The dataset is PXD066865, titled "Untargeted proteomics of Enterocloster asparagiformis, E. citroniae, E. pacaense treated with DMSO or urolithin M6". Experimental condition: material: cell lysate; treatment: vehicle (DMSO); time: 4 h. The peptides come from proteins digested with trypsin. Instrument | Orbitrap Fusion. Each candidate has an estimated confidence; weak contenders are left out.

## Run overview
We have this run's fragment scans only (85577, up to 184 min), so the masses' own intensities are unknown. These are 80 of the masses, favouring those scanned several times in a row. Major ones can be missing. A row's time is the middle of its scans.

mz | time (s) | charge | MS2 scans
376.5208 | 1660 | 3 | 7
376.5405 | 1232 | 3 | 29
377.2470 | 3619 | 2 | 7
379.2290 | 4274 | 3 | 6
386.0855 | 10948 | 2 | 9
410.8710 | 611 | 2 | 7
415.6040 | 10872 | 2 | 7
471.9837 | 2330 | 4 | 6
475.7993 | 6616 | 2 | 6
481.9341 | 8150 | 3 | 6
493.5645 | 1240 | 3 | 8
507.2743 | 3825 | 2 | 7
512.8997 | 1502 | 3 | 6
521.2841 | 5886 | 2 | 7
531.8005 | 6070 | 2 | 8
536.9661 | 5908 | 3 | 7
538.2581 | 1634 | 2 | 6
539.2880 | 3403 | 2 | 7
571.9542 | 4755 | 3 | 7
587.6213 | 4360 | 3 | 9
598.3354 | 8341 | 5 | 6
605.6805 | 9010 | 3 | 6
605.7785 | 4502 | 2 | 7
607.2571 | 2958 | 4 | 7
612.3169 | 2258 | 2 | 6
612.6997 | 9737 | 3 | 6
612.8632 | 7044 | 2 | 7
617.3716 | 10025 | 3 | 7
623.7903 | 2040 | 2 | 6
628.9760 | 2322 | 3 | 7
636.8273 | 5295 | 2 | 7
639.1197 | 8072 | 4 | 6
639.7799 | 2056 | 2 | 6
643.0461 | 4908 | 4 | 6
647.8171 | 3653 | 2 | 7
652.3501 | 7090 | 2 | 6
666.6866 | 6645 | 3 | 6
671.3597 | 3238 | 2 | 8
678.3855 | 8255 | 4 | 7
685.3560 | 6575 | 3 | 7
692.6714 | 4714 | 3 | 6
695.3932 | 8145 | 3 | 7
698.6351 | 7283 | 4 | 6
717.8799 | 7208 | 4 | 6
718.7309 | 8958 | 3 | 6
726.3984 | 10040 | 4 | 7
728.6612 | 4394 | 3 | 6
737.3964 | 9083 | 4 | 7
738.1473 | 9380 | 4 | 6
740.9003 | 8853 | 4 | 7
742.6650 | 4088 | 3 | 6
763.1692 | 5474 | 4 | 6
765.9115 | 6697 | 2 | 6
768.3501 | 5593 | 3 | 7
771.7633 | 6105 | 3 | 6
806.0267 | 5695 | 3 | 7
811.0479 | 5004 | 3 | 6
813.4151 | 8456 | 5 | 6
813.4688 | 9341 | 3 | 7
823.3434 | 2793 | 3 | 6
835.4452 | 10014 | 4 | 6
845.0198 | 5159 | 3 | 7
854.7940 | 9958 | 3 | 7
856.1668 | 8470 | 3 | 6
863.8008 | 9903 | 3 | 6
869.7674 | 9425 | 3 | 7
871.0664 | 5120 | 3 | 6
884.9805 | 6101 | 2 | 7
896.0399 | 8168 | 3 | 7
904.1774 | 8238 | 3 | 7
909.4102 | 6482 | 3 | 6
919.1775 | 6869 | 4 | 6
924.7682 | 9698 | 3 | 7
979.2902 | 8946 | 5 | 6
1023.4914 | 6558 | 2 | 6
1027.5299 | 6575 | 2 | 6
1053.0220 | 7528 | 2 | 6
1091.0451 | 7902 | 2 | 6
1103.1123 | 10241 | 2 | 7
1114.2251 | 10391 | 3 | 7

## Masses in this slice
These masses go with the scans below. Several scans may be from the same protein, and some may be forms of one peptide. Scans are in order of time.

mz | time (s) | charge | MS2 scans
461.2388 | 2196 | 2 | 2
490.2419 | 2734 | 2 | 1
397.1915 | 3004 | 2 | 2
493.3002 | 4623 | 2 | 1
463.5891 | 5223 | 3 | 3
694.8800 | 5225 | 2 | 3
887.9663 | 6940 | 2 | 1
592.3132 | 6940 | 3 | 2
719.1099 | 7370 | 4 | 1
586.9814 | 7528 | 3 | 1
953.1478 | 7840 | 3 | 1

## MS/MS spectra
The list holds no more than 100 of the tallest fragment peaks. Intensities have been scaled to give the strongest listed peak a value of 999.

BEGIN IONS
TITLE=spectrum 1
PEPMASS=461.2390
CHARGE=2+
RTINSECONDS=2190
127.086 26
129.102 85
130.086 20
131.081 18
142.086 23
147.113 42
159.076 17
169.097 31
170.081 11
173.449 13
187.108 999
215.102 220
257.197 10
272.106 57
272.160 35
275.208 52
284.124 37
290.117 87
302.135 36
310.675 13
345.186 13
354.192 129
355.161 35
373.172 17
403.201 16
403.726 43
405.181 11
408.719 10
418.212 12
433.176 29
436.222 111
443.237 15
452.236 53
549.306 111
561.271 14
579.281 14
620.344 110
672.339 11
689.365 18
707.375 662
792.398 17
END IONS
Ions assigned: 129.102: y1-H2O | 130.086: y1-NH3 | 131.081: int(SA-CO) | 147.113: y1 | 159.076: int(SA) | 187.108: a2 | 215.102: b2 | 257.197: y2-H2O | 272.160: int(SAI) | 275.208: y2 | 284.124: b3-H2O | 290.117: int(C[+58.0055]K) | 302.135: b3 | 310.675: y5++ | 345.186: y6-H2O++ | 354.192: y6++ | 355.161: b4-H2O | 373.172: b4 | 403.201: int(IC[+58.0055]K) | 403.726: y7++ | 418.212: y3-H2O | 433.176: int(SAIC[+58.0055]) | 436.222: y3 | 452.236: precursor-H2O++ | 549.306: y4 | 620.344: y5 | 689.365: y6-H2O | 707.375: y6
Candidates, best first:
- DVSAIC[+58.0055]KK, probability 90%
Protein: Tryptophanase (ABID13_005285, A0A3E2VBV3, Enterocloster citroniae)

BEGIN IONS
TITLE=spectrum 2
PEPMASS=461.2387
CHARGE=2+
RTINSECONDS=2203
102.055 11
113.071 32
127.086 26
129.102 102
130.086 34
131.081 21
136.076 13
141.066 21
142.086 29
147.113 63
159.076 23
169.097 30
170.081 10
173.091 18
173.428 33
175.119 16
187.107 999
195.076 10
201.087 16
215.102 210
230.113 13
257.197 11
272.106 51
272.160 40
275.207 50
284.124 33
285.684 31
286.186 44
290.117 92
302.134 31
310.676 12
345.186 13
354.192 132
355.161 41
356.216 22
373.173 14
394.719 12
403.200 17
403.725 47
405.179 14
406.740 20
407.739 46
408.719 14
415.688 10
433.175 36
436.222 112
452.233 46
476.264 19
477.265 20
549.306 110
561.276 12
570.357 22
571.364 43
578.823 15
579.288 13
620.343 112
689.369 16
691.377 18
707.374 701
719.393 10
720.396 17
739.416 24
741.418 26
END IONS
Same precursor as scan 1 and at about the same time. Shared peaks include that scan's y2, y3, y4, y5, y5++, y6, y6++ and y7++.
Ions assigned: 129.102: y1-H2O | 130.086: y1-NH3 | 131.081: int(SA-CO) | 141.066: int(SA-H2O) | 147.113: y1 | 159.076: int(SA) | 187.107: a2 | 215.102: b2 | 257.197: y2-H2O | 272.160: int(SAI) | 275.207: y2 | 284.124: b3-H2O | 290.117: int(C[+58.0055]K) | 302.134: b3 | 310.676: y5++ | 345.186: y6-H2O++ | 354.192: y6++ | 355.161: b4-H2O | 373.173: b4 | 394.719: y7-H2O++ | 403.200: int(IC[+58.0055]K) | 403.725: y7++ | 433.175: int(SAIC[+58.0055]) | 436.222: y3 | 452.233: precursor-H2O++ | 549.306: y4 | 620.343: y5 | 689.369: y6-H2O | 707.374: y6
Candidates, best first:
- DVSAIC[+58.0055]KK, probability 90%
Protein: Tryptophanase (ABID13_005285, A0A3E2VBV3, Enterocloster citroniae)

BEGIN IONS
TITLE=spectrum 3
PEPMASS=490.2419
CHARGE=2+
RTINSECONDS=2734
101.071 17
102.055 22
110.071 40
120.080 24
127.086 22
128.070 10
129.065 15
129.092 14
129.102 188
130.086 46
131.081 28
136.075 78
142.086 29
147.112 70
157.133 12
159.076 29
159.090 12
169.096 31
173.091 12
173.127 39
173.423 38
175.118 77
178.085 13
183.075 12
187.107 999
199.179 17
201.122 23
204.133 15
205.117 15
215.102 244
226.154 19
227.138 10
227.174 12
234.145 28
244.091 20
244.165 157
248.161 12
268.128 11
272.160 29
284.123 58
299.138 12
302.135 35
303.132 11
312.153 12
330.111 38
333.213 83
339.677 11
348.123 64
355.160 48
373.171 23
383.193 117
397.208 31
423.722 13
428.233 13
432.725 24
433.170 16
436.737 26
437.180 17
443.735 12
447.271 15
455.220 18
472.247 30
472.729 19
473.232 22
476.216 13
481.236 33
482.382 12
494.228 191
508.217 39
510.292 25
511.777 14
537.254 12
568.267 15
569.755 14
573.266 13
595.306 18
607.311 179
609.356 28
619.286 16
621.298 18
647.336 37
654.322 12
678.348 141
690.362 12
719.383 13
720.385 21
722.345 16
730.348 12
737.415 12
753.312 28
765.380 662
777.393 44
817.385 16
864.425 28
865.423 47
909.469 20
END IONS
Ions assigned: 129.102: y1-H2O | 130.086: y1-NH3 | 131.081: int(SA-CO) | 147.112: y1 | 159.076: int(SA) | 187.107: a2 | 215.102: b2 | 272.160: int(SAI) | 284.123: b3-H2O | 302.135: b3 | 333.213: y2 | 339.677: y5++ | 348.123: int(C[+58.0055]K[+58.0055]) | 355.160: b4-H2O | 373.171: b4 | 383.193: y6++ | 423.722: y7-H2O++ | 432.725: y7++ | 476.216: y3-H2O | 481.236: precursor-H2O++ | 494.228: y3 | 607.311: y4 | 678.348: y5 | 765.380: y6
Candidates, best first:
- DVSAIC[+58.0055]K[+58.0055]K, probability 40%
Protein: Tryptophanase (ABID13_005285, A0A3E2VBV3, Enterocloster citroniae), if the peptide is right

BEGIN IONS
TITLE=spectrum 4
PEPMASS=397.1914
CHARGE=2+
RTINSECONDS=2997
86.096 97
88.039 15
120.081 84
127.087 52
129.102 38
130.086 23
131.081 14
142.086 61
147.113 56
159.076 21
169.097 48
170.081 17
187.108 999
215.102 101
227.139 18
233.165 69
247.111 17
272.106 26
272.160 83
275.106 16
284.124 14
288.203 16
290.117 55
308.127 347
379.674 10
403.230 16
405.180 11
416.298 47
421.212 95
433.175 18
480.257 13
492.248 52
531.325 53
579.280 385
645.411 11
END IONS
Relative to scan 2, the neutral mass is about 128.09 Da lighter. Recurring here: scan 2's b2 and y1. Moved by the same mass: that scan's y3 to 308.127 (y2 here), y4 to 421.212 (y3 here), y5 to 492.248 (y4 here), y6 to 579.280 (y5 here).
Ions assigned: 86.096: imm(L/I) | 88.039: a1 | 129.102: y1-H2O | 130.086: y1-NH3 | 131.081: int(SA-CO) | 147.113: y1 | 159.076: int(SA) | 187.108: a2 | 215.102: b2 | 247.111: int(IC[+58.0055]-CO) | 272.160: int(SAI) | 275.106: int(IC[+58.0055]) | 284.124: b3-H2O | 290.117: y2-H2O | 308.127: y2 | 421.212: y3 | 433.175: int(SAIC[+58.0055]) | 492.248: y4 | 579.280: y5
Candidates, best first:
- DVSAIC[+58.0055]K, probability 90%
Protein: Tryptophanase (ABID13_005285, A0A3E2VBV3, Enterocloster citroniae)

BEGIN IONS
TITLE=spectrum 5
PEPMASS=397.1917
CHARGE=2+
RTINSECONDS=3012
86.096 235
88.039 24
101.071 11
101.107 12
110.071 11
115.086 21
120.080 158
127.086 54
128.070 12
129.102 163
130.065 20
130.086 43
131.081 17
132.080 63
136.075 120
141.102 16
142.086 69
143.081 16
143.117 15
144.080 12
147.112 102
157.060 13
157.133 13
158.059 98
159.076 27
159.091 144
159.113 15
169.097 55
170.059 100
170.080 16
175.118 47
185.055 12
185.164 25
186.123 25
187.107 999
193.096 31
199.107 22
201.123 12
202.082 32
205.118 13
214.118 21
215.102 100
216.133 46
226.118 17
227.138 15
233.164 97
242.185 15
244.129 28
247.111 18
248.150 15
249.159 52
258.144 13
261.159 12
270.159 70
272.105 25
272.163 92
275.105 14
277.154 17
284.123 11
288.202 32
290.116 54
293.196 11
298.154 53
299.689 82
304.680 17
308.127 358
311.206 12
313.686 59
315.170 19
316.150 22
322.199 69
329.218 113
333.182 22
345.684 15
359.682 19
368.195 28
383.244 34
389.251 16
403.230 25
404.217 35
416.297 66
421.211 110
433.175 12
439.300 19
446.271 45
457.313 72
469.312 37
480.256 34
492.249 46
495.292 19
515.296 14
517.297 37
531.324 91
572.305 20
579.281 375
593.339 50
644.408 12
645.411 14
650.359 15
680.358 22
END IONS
The same precursor as scan 4 and at about the same time. Shared peaks include that scan's b2, y1, y2, y3, y4 and y5.
Ions assigned: 86.096: imm(L/I) | 88.039: a1 | 101.107: imm(K) | 129.102: y1-H2O | 130.086: y1-NH3 | 131.081: int(SA-CO) | 147.112: y1 | 159.076: int(SA) | 187.107: a2 | 215.102: b2 | 247.111: int(IC[+58.0055]-CO) | 258.144: int(VSA) | 275.105: int(IC[+58.0055]) | 284.123: b3-H2O | 290.116: y2-H2O | 308.127: y2 | 421.211: y3 | 433.175: int(SAIC[+58.0055]) | 492.249: y4 | 579.281: y5
Candidates, best first:
- DVSAIC[+58.0055]K, probability 90%
Protein: Tryptophanase (ABID13_005285, A0A3E2VBV3, Enterocloster citroniae)

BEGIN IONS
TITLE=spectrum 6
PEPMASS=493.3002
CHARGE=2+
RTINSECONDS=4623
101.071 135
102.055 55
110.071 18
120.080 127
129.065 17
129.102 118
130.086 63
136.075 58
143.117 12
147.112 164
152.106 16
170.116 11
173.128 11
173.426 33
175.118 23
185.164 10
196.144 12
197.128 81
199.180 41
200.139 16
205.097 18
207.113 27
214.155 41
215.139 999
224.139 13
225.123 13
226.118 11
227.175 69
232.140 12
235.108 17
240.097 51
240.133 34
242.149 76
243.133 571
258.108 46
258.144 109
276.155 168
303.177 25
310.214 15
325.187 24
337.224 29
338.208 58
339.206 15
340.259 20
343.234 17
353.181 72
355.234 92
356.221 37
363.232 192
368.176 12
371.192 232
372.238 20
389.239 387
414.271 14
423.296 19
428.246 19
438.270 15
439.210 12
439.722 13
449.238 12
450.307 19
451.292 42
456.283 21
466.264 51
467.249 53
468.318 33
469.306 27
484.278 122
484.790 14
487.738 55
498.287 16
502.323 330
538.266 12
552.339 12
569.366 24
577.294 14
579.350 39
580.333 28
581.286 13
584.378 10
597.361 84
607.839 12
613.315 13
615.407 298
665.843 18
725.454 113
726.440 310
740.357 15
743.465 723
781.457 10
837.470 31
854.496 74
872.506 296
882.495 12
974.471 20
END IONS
Ions assigned: 101.071: imm(Q) | 102.055: imm(E) | 129.102: y1-H2O | 130.086: y1-NH3 | 147.112: y1 | 199.180: int(II-CO) | 214.155: int(QI-CO) | 215.139: a2 | 225.123: b2-H2O | 227.175: int(II) | 240.097: int(EQ-H2O) | 242.149: int(QI) | 243.133: b2 | 258.108: int(EQ) | 258.144: y2-H2O | 276.155: y2 | 340.259: int(IIL) | 353.181: b3-H2O | 355.234: int(QII) | 363.232: y6-H2O++ | 371.192: b3 | 372.238: y6++ | 389.239: y3 | 428.246: y7-NH3++ | 456.283: a4 | 466.264: b4-H2O | 467.249: b4-NH3 | 468.318: int(QIIL) | 484.278: b4 | 484.790: precursor-NH3++ | 502.323: y4 | 569.366: a5 | 579.350: b5-H2O | 580.333: b5-NH3 | 597.361: b5 | 615.407: y5 | 725.454: y6-H2O | 726.440: y6-NH3 | 743.465: y6 | 854.496: y7-H2O | 872.506: y7
Candidates, best first:
- LEQIILEK, probability 99%
Protein: Tryptophanase (ABID13_005285, A0A3E2VBV3, Enterocloster citroniae)

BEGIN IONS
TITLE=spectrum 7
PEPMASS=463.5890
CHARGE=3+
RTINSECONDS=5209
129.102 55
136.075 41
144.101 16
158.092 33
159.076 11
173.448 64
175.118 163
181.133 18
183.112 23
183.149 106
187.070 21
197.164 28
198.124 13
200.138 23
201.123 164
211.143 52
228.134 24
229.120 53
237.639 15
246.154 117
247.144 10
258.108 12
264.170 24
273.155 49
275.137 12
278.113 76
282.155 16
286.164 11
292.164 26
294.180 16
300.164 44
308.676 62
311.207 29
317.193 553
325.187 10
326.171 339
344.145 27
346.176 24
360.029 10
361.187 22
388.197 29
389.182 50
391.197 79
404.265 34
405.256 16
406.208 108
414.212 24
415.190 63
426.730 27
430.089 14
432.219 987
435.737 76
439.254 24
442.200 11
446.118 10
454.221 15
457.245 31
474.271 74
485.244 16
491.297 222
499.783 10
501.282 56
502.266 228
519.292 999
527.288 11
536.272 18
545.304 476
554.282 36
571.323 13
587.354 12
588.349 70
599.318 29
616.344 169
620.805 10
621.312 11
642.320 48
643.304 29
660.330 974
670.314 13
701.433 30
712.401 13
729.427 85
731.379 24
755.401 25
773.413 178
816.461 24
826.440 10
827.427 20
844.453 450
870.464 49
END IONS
Ions assigned: 136.075: imm(Y) | 158.092: y1-NH3 | 159.076: int(DA-CO) | 175.118: y1 | 183.149: int(IP-CO) | 187.070: int(DA) | 200.138: int(NI-CO) | 201.123: int(LD-CO) | 211.143: int(IP) | 228.134: int(NI) | 229.120: int(LD) | 246.154: y2 | 258.108: int(DAA) | 264.170: a2 | 273.155: y5++ | 275.137: b2-NH3 | 278.113: int(YN) | 292.164: b2 | 300.164: y3-NH3 | 308.676: b5++ | 317.193: y3 | 325.187: int(NIP) | 326.171: int(PLD) | 344.145: int(DID) | 388.197: b3-H2O | 389.182: b3-NH3 | 391.197: int(YNI) | 406.208: b3 | 414.212: y4-H2O | 415.190: y4-NH3 | 426.730: y8-H2O++ | 432.219: y4 | 435.737: y8++ | 439.254: int(IPLD) | 491.297: a4 | 501.282: b4-H2O | 502.266: b4-NH3 | 519.292: b4 | 527.288: y5-H2O | 545.304: y5 | 554.282: int(PLDID) | 588.349: a5 | 599.318: b5-NH3 | 616.344: b5 | 642.320: y6-H2O | 643.304: y6-NH3 | 660.330: y6 | 701.433: a6 | 712.401: b6-NH3 | 729.427: b6 | 755.401: y7-H2O | 773.413: y7 | 816.461: a7 | 826.440: b7-H2O | 827.427: b7-NH3 | 844.453: b7 | 870.464: y8
Candidates, best first:
- KYNIPLDIDAAR, probability 99%
Protein: Tryptophanase (ABID13_005285, A0A3E2VBV3, Enterocloster citroniae)

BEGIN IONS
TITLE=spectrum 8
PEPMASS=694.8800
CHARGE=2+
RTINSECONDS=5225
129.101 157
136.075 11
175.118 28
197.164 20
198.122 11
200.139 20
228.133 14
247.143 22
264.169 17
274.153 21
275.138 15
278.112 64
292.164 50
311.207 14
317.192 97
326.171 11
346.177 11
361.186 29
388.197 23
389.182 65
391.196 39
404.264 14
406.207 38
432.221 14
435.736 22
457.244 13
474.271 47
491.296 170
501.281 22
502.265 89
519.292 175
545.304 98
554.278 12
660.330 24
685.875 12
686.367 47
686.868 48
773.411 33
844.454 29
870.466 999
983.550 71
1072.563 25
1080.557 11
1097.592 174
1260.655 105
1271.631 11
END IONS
Same neutral mass as scan 7, in a different charge state and at about the same time. Recurring here: scan 7's y1, y3, y4, y5, y6, y7, y8 and y8++.
Ions assigned: 136.075: imm(Y) | 175.118: y1 | 200.139: int(NI-CO) | 228.133: int(NI) | 264.169: a2 | 274.153: b2-H2O | 275.138: b2-NH3 | 278.112: int(YN) | 292.164: b2 | 317.192: y3 | 326.171: int(PLD) | 388.197: b3-H2O | 389.182: b3-NH3 | 391.196: int(YNI) | 406.207: b3 | 432.221: y4 | 435.736: y8++ | 491.296: a4 | 501.281: b4-H2O | 502.265: b4-NH3 | 519.292: b4 | 545.304: y5 | 554.278: int(PLDID) | 660.330: y6 | 685.875: precursor-H2O++ | 686.367: precursor-NH3++ | 686.868: precursor-NH3++ 13C | 773.411: y7 | 844.454: b7 | 870.466: y8 | 983.550: y9 | 1072.563: b9 | 1080.557: y10-NH3 | 1097.592: y10 | 1260.655: y11
Candidates, best first:
- KYNIPLDIDAAR, probability 99%
Protein: Tryptophanase (ABID13_005285, A0A3E2VBV3, Enterocloster citroniae)

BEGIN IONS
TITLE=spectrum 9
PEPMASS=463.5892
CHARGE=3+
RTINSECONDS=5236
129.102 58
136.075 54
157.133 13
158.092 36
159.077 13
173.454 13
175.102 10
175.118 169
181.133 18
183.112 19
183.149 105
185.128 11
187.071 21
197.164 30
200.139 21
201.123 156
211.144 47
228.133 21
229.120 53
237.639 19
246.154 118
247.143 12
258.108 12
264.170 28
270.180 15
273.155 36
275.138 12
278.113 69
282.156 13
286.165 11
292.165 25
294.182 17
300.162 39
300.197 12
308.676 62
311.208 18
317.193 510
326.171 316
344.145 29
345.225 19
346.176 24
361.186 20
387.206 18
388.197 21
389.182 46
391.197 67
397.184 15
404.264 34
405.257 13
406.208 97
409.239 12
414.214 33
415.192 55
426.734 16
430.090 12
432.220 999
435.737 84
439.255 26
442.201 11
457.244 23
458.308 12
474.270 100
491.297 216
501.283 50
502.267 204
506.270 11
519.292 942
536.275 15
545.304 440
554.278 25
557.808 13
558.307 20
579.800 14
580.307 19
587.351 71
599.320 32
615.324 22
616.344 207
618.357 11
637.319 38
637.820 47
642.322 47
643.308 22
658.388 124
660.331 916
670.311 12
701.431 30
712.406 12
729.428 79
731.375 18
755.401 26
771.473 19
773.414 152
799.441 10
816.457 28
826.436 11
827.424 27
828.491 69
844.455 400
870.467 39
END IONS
Same neutral mass as scan 8, in a different charge state and at about the same time. Shared peaks include scan 8's y1, y3, y4, y5, y6, y7, y8 and y8++.
Ions assigned: 136.075: imm(Y) | 158.092: y1-NH3 | 159.077: int(DA-CO) | 175.118: y1 | 183.149: int(IP-CO) | 187.071: int(DA) | 200.139: int(NI-CO) | 201.123: int(LD-CO) | 211.144: int(IP) | 228.133: int(NI) | 229.120: int(LD) | 246.154: y2 | 258.108: int(DAA) | 264.170: a2 | 273.155: y5++ | 275.138: b2-NH3 | 278.113: int(YN) | 292.165: b2 | 300.162: y3-NH3 | 308.676: b5++ | 317.193: y3 | 326.171: int(PLD) | 344.145: int(DID) | 388.197: b3-H2O | 389.182: b3-NH3 | 391.197: int(YNI) | 406.208: b3 | 415.192: y4-NH3 | 426.734: y8-H2O++ | 432.220: y4 | 435.737: y8++ | 439.255: int(IPLD) | 491.297: a4 | 501.283: b4-H2O | 502.267: b4-NH3 | 519.292: b4 | 545.304: y5 | 554.278: int(PLDID) | 599.320: b5-NH3 | 616.344: b5 | 642.322: y6-H2O | 643.308: y6-NH3 | 660.331: y6 | 701.431: a6 | 712.406: b6-NH3 | 729.428: b6 | 755.401: y7-H2O | 773.414: y7 | 816.457: a7 | 826.436: b7-H2O | 827.424: b7-NH3 | 844.455: b7 | 870.467: y8
Candidates, best first:
- KYNIPLDIDAAR, probability 99%
Protein: Tryptophanase (ABID13_005285, A0A3E2VBV3, Enterocloster citroniae)

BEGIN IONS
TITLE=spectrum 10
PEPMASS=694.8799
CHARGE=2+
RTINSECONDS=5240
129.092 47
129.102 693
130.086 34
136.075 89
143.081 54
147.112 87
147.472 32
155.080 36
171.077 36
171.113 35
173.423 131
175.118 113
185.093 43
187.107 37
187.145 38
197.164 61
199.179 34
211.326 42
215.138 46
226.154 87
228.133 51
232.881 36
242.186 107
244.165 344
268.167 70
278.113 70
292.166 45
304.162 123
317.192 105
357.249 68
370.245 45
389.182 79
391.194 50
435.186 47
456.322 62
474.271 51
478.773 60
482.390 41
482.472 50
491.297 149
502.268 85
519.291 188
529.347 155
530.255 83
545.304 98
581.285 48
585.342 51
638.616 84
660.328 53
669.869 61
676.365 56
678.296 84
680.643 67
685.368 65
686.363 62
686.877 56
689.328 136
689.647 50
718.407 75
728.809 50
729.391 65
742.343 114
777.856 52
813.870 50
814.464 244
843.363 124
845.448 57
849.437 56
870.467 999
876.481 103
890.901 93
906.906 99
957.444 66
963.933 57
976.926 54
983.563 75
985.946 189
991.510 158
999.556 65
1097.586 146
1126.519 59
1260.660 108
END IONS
Same neutral mass as scan 7, at another charge. Shared peaks include scan 7's b2, b4, y1, y3, y5, y6 and y8.
Ions assigned: 136.075: imm(Y) | 175.118: y1 | 292.166: b2 | 317.192: y3 | 389.182: b3-NH3 | 391.194: int(YNI) | 491.297: a4 | 502.268: b4-NH3 | 519.291: b4 | 545.304: y5 | 660.328: y6 | 686.363: precursor-NH3++ | 870.467: y8 | 983.563: y9 | 1097.586: y10 | 1260.660: y11
Candidates, best first:
- KYNIPLDIDAAR, probability 99%
Protein: Tryptophanase (ABID13_005285, A0A3E2VBV3, Enterocloster citroniae)

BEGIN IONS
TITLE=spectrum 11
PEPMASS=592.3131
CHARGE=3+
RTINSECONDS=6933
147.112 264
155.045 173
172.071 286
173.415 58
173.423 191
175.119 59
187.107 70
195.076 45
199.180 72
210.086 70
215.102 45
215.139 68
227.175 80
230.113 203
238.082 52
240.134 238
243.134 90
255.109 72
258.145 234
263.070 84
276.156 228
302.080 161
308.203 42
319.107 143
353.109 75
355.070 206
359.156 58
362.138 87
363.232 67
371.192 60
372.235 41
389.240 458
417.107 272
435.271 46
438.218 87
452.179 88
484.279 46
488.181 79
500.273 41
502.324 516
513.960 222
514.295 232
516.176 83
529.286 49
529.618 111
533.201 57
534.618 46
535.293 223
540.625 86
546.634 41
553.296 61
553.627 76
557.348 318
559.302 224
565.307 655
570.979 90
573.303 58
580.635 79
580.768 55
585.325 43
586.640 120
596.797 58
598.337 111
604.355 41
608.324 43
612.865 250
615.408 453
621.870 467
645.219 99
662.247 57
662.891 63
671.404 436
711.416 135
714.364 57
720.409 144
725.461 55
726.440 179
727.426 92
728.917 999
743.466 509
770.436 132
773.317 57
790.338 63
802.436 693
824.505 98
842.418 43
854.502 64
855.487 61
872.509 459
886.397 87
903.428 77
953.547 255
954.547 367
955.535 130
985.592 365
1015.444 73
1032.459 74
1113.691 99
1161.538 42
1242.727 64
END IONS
Against scan 6, the neutral mass is about 789.33 Da heavier. Recurring here: scan 6's y1, y2, y3, y4, y5, y6, y6++ and y7. Moved by the same mass: scan 6's b2 to 1032.459 (b9 here).
Ions assigned: 147.112: y1 | 155.045: b2-NH3 | 172.071: b2 | 187.107: int(DV-CO) | 199.180: int(II-CO) | 215.102: int(DV) | 215.139: int(LE-CO) | 227.175: int(II) | 243.134: int(LE) | 255.109: b3-CH4SO | 258.145: y2-H2O | 263.070: int(M(ox)D) | 276.156: y2 | 302.080: b3-NH3 | 319.107: b3 | 362.138: int(M(ox)DV) | 363.232: y6-H2O++ | 371.192: int(LEQ) | 372.235: y6++ | 389.240: y3 | 417.107: b4-NH3 | 484.279: int(LEQI) | 500.273: int(EKLE) | 502.324: y4 | 516.176: b5-NH3 | 533.201: b5 | 535.293: y13+++ | 557.348: y9++ | 570.979: precursor-CH4SO+++ | 573.303: y14+++ | 580.768: b10++ | 586.640: precursor-NH3+++ | 612.865: y10-H2O++ | 615.408: y5 | 621.870: y10++ | 645.219: b6-NH3 | 662.247: b6 | 662.891: y11-NH3++ | 671.404: y11++ | 720.409: y12-NH3++ | 725.461: y6-H2O | 726.440: y6-NH3 | 728.917: y12++ | 743.466: y6 | 770.436: y13-CH4SO++ | 773.317: b7-NH3 | 790.338: b7 | 802.436: y13++ | 854.502: y7-H2O | 855.487: y7-NH3 | 872.509: y7 | 886.397: b8-NH3 | 903.428: b8 | 985.592: y8 | 1015.444: b9-NH3 | 1032.459: b9 | 1113.691: y9 | 1242.727: y10
Candidates, best first:
- GNM(ox)DVEKLEQIILEK, probability 99%
Protein: Tryptophanase (ABID13_005285, A0A3E2VBV3, Enterocloster citroniae)

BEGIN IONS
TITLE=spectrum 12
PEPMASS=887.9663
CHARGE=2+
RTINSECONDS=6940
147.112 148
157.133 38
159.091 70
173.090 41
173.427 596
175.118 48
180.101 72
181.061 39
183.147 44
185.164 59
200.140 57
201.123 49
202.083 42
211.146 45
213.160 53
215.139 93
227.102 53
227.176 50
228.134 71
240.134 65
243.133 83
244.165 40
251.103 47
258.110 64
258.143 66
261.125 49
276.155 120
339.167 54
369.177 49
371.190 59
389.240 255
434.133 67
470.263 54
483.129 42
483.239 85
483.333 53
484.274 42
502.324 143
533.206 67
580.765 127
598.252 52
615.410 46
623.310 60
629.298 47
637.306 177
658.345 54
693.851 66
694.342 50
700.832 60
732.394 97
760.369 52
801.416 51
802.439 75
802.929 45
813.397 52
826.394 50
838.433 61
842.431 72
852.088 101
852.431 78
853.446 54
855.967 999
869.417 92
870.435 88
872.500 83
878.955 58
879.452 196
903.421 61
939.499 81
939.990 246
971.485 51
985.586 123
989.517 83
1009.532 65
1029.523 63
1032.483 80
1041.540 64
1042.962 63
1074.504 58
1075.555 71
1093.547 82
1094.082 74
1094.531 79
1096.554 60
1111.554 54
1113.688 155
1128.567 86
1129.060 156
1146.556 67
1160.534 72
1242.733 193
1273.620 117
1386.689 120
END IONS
The same neutral mass as scan 11, in a different charge state and at about the same time. Shared peaks include that scan's y3, y4, y5, y7, y8, y9, y10 and y13++.
Ions assigned: 147.112: y1 | 258.143: y2-H2O | 276.155: y2 | 371.190: int(LEQ) | 389.240: y3 | 434.133: b4 | 484.274: int(LEQI) | 502.324: y4 | 533.206: b5 | 580.765: b10++ | 615.410: y5 | 637.306: b11++ | 693.851: b12++ | 802.439: y13++ | 855.967: precursor-CH4SO++ | 872.500: y7 | 878.955: precursor-H2O++ | 879.452: precursor-NH3++ | 903.421: b8 | 985.586: y8 | 1032.483: b9 | 1113.688: y9 | 1160.534: b10 | 1242.733: y10 | 1273.620: b11 | 1386.689: b12
Candidates, best first:
- GNM(ox)DVEKLEQIILEK, probability 99%
Protein: Tryptophanase (ABID13_005285, A0A3E2VBV3, Enterocloster citroniae)

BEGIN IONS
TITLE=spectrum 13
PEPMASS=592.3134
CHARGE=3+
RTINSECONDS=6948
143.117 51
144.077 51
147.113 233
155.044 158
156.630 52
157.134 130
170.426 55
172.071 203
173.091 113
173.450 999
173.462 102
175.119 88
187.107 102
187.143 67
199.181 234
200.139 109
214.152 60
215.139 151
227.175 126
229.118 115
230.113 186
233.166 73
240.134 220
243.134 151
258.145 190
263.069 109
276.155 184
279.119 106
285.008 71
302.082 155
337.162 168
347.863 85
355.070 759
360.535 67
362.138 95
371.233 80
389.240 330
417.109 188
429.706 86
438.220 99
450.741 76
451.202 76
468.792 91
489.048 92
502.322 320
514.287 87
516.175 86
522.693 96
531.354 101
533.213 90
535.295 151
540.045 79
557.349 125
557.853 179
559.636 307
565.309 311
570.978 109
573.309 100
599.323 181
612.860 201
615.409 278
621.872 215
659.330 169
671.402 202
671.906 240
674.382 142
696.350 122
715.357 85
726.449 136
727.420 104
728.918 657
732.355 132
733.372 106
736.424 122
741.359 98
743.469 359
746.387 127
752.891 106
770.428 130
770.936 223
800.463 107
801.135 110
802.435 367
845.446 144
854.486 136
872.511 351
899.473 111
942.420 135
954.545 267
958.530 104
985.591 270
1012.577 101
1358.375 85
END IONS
Same neutral mass as scan 12, at another charge and at about the same time. Shared peaks include that scan's y1, y2, y3, y4, y5, y7, y8 and y13++.
Ions assigned: 144.077: a2 | 147.113: y1 | 155.044: b2-NH3 | 172.071: b2 | 258.145: y2-H2O | 276.155: y2 | 302.082: b3-NH3 | 362.138: int(M(ox)DV) | 371.233: y3-H2O | 389.240: y3 | 417.109: b4-NH3 | 502.322: y4 | 516.175: b5-NH3 | 535.295: y13+++ | 557.349: y9++ | 570.978: precursor-CH4SO+++ | 573.309: y14+++ | 612.860: y10-H2O++ | 615.409: y5 | 621.872: y10++ | 671.402: y11++ | 671.906: y11++ 13C | 726.449: y6-NH3 | 728.918: y12++ | 743.469: y6 | 802.435: y13++ | 872.511: y7 | 985.591: y8
Candidates, best first:
- GNM(ox)DVEKLEQIILEK, probability 99%
Protein: Tryptophanase (ABID13_005285, A0A3E2VBV3, Enterocloster citroniae)

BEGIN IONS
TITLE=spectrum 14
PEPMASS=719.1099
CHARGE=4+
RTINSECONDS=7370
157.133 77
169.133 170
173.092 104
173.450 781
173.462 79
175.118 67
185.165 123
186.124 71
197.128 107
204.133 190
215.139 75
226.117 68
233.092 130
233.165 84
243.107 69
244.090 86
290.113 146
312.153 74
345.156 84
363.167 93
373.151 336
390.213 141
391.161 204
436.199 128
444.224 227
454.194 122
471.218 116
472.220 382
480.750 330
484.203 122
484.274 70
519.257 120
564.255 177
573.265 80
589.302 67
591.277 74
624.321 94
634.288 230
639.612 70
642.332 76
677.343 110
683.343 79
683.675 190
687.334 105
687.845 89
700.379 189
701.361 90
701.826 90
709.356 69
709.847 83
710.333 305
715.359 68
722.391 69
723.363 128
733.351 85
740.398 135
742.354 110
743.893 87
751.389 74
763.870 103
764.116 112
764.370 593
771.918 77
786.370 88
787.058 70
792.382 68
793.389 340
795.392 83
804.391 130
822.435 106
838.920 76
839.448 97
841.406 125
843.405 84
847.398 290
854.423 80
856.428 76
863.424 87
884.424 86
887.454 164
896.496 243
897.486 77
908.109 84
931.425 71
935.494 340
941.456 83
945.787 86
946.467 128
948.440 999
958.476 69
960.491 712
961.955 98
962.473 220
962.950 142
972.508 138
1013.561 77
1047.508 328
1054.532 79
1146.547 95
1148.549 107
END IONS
Ions assigned: 175.118: y1 | 243.107: int(GGQ) | 436.199: y3 | 454.194: b5-NH3 | 471.218: b5 | 480.750: y8++ | 564.255: y4 | 677.343: y5 | 722.391: b8-H2O | 723.363: b8-NH3 | 740.398: b8 | 764.370: y6 | 786.370: y15-NH3++ | 822.435: b9-NH3 | 839.448: b9 | 863.424: y7 | 896.496: y8-CH4SO | 958.476: precursor+++ | 960.491: y8 | 1054.532: b11-NH3
Candidates, best first:
- GAENVGLVVMTITNNSAGGQPVSLQNM(ox)R, probability 90%
Protein: Tryptophanase (ABID13_005285, A0A3E2VBV3, Enterocloster citroniae)

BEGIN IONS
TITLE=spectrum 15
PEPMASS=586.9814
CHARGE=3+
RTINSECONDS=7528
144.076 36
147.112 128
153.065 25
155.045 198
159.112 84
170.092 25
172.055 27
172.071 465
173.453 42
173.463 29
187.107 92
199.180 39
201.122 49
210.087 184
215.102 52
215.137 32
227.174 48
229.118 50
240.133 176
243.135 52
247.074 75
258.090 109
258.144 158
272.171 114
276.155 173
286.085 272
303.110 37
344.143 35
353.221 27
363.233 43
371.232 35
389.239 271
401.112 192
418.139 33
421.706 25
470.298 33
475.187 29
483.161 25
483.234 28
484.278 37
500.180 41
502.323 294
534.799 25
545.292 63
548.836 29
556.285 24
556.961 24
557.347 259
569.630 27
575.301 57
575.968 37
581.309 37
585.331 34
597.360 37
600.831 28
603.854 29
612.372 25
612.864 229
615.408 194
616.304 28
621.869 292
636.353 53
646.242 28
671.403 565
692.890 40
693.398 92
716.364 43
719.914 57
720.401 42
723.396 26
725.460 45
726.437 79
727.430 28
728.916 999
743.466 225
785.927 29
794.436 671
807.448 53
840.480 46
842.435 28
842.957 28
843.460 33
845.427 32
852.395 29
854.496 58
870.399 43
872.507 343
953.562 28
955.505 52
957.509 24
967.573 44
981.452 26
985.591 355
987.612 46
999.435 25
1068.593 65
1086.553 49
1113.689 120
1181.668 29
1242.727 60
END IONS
Against scan 11, the neutral mass is about 16.00 Da lighter. Shared peaks include that scan's y7, y8, y9, y9++, y10, y10++, y11++ and y12++. Moved by the same mass, divided by the ion's charge: that scan's b3 to 303.110, y13++ to 794.436.
Ions assigned: 144.076: a2 | 147.112: y1 | 155.045: b2-NH3 | 172.071: b2 | 187.107: int(DV-CO) | 199.180: int(II-CO) | 201.122: int(VE-CO) | 215.102: int(DV) | 215.137: int(LE-CO) | 227.174: int(II) | 229.118: int(VE) | 243.135: int(LE) | 247.074: int(MD) | 258.144: y2-H2O | 276.155: y2 | 286.085: b3-NH3 | 303.110: b3 | 344.143: int(DVE) | 363.233: y6-H2O++ | 371.232: y3-H2O | 389.239: y3 | 401.112: b4-NH3 | 418.139: b4 | 470.298: int(VEKL) | 475.187: int(MDVE) | 484.278: int(LEQI) | 500.180: b5-NH3 | 502.323: y4 | 548.836: y9-NH3++ | 557.347: y9++ | 581.309: precursor-NH3+++ | 612.864: y10-H2O++ | 615.408: y5 | 621.869: y10++ | 671.403: y11++ | 719.914: y12-H2O++ | 720.401: y12-NH3++ | 725.460: y6-H2O | 726.437: y6-NH3 | 728.916: y12++ | 743.466: y6 | 785.927: y13-NH3++ | 794.436: y13++ | 854.496: y7-H2O | 870.399: b8-NH3 | 872.507: y7 | 967.573: y8-H2O | 985.591: y8 | 999.435: b9-NH3 | 1113.689: y9 | 1242.727: y10
Candidates, best first:
- GNMDVEKLEQIILEK, probability 99%
Protein: Tryptophanase (ABID13_005285, A0A3E2VBV3, Enterocloster citroniae)

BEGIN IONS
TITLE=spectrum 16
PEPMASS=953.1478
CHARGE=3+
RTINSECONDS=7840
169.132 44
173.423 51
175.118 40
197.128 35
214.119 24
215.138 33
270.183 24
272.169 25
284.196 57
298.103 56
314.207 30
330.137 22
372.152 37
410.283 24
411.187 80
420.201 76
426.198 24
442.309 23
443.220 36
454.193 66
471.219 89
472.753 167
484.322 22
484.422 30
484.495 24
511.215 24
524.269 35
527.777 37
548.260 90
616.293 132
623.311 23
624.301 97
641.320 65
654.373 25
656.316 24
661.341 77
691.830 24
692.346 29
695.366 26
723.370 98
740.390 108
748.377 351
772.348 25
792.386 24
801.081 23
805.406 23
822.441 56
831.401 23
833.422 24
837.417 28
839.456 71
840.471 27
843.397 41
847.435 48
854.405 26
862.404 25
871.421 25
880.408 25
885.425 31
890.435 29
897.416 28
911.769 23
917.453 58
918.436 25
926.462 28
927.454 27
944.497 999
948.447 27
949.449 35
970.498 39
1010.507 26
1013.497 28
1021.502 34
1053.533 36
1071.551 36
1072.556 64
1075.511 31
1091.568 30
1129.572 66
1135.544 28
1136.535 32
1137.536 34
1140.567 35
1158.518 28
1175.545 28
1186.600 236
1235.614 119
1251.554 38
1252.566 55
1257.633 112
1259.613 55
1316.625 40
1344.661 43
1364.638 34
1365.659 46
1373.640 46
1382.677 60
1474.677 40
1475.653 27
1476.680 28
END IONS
Against scan 14, this peptide measures about 15.99 Da lighter. The peaks in common include scan 14's b5, b8, b9 and y1. Moved by the same mass: scan 14's y3 to 420.201, y4 to 548.260, y5 to 661.341, y6 to 748.377, y7 to 847.435.
Ions assigned: 169.132: int(PV-CO) | 175.118: y1 | 197.128: int(PV) | 214.119: int(NV) | 215.138: int(TI) | 270.183: int(VGL) | 372.152: b4 | 420.201: y3 | 454.193: b5-NH3 | 471.219: b5 | 472.753: y8++ | 511.215: b6-NH3 | 527.777: y9-H2O++ | 548.260: y4 | 623.311: b7-H2O | 624.301: b7-NH3 | 641.320: b7 | 661.341: y5 | 723.370: b8-NH3 | 740.390: b8 | 748.377: y6 | 822.441: b9-NH3 | 837.417: y16++ | 839.456: b9 | 847.435: y7 | 885.425: y17-NH3++ | 927.454: y8-NH3 | 944.497: y8 | 970.498: b10 | 1053.533: b11-H2O | 1071.551: b11 | 1072.556: y9 | 1129.572: y10 | 1186.600: y11 | 1257.633: y12 | 1344.661: y13 | 1382.677: b14-NH3
Candidates, best first:
- GAENVGLVVMTITNNSAGGQPVSLQNMR, probability 99%
Protein: Tryptophanase (ABID13_005285, A0A3E2VBV3, Enterocloster citroniae)

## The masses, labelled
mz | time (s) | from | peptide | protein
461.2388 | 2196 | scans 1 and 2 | DVSAIC[+58.0055]KK | Tryptophanase (A0A3E2VBV3)
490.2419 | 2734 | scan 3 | DVSAIC[+58.0055]K[+58.0055]K (only a guess) | Tryptophanase (A0A3E2VBV3), if the peptide is right
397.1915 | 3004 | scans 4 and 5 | DVSAIC[+58.0055]K | Tryptophanase (A0A3E2VBV3)
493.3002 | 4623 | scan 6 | LEQIILEK | Tryptophanase (A0A3E2VBV3)
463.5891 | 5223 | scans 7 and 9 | KYNIPLDIDAAR | Tryptophanase (A0A3E2VBV3)
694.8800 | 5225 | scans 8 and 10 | KYNIPLDIDAAR | Tryptophanase (A0A3E2VBV3)
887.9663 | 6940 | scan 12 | GNM(ox)DVEKLEQIILEK | Tryptophanase (A0A3E2VBV3)
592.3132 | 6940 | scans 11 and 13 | GNM(ox)DVEKLEQIILEK | Tryptophanase (A0A3E2VBV3)
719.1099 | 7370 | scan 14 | GAENVGLVVMTITNNSAGGQPVSLQNM(ox)R | Tryptophanase (A0A3E2VBV3)
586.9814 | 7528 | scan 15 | GNMDVEKLEQIILEK | Tryptophanase (A0A3E2VBV3)
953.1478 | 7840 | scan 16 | GAENVGLVVMTITNNSAGGQPVSLQNMR | Tryptophanase (A0A3E2VBV3)

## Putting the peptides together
- Scans 1, 2, 4, 5, 6, 7, 8, 9, 10, 11, 12, 13, 14, 15 and 16: 6 peptides of Tryptophanase (ABID13_005285, A0A3E2VBV3, Enterocloster citroniae). These scans cover residues 158-219 of its 463 residues. Scan 3 may belong here too.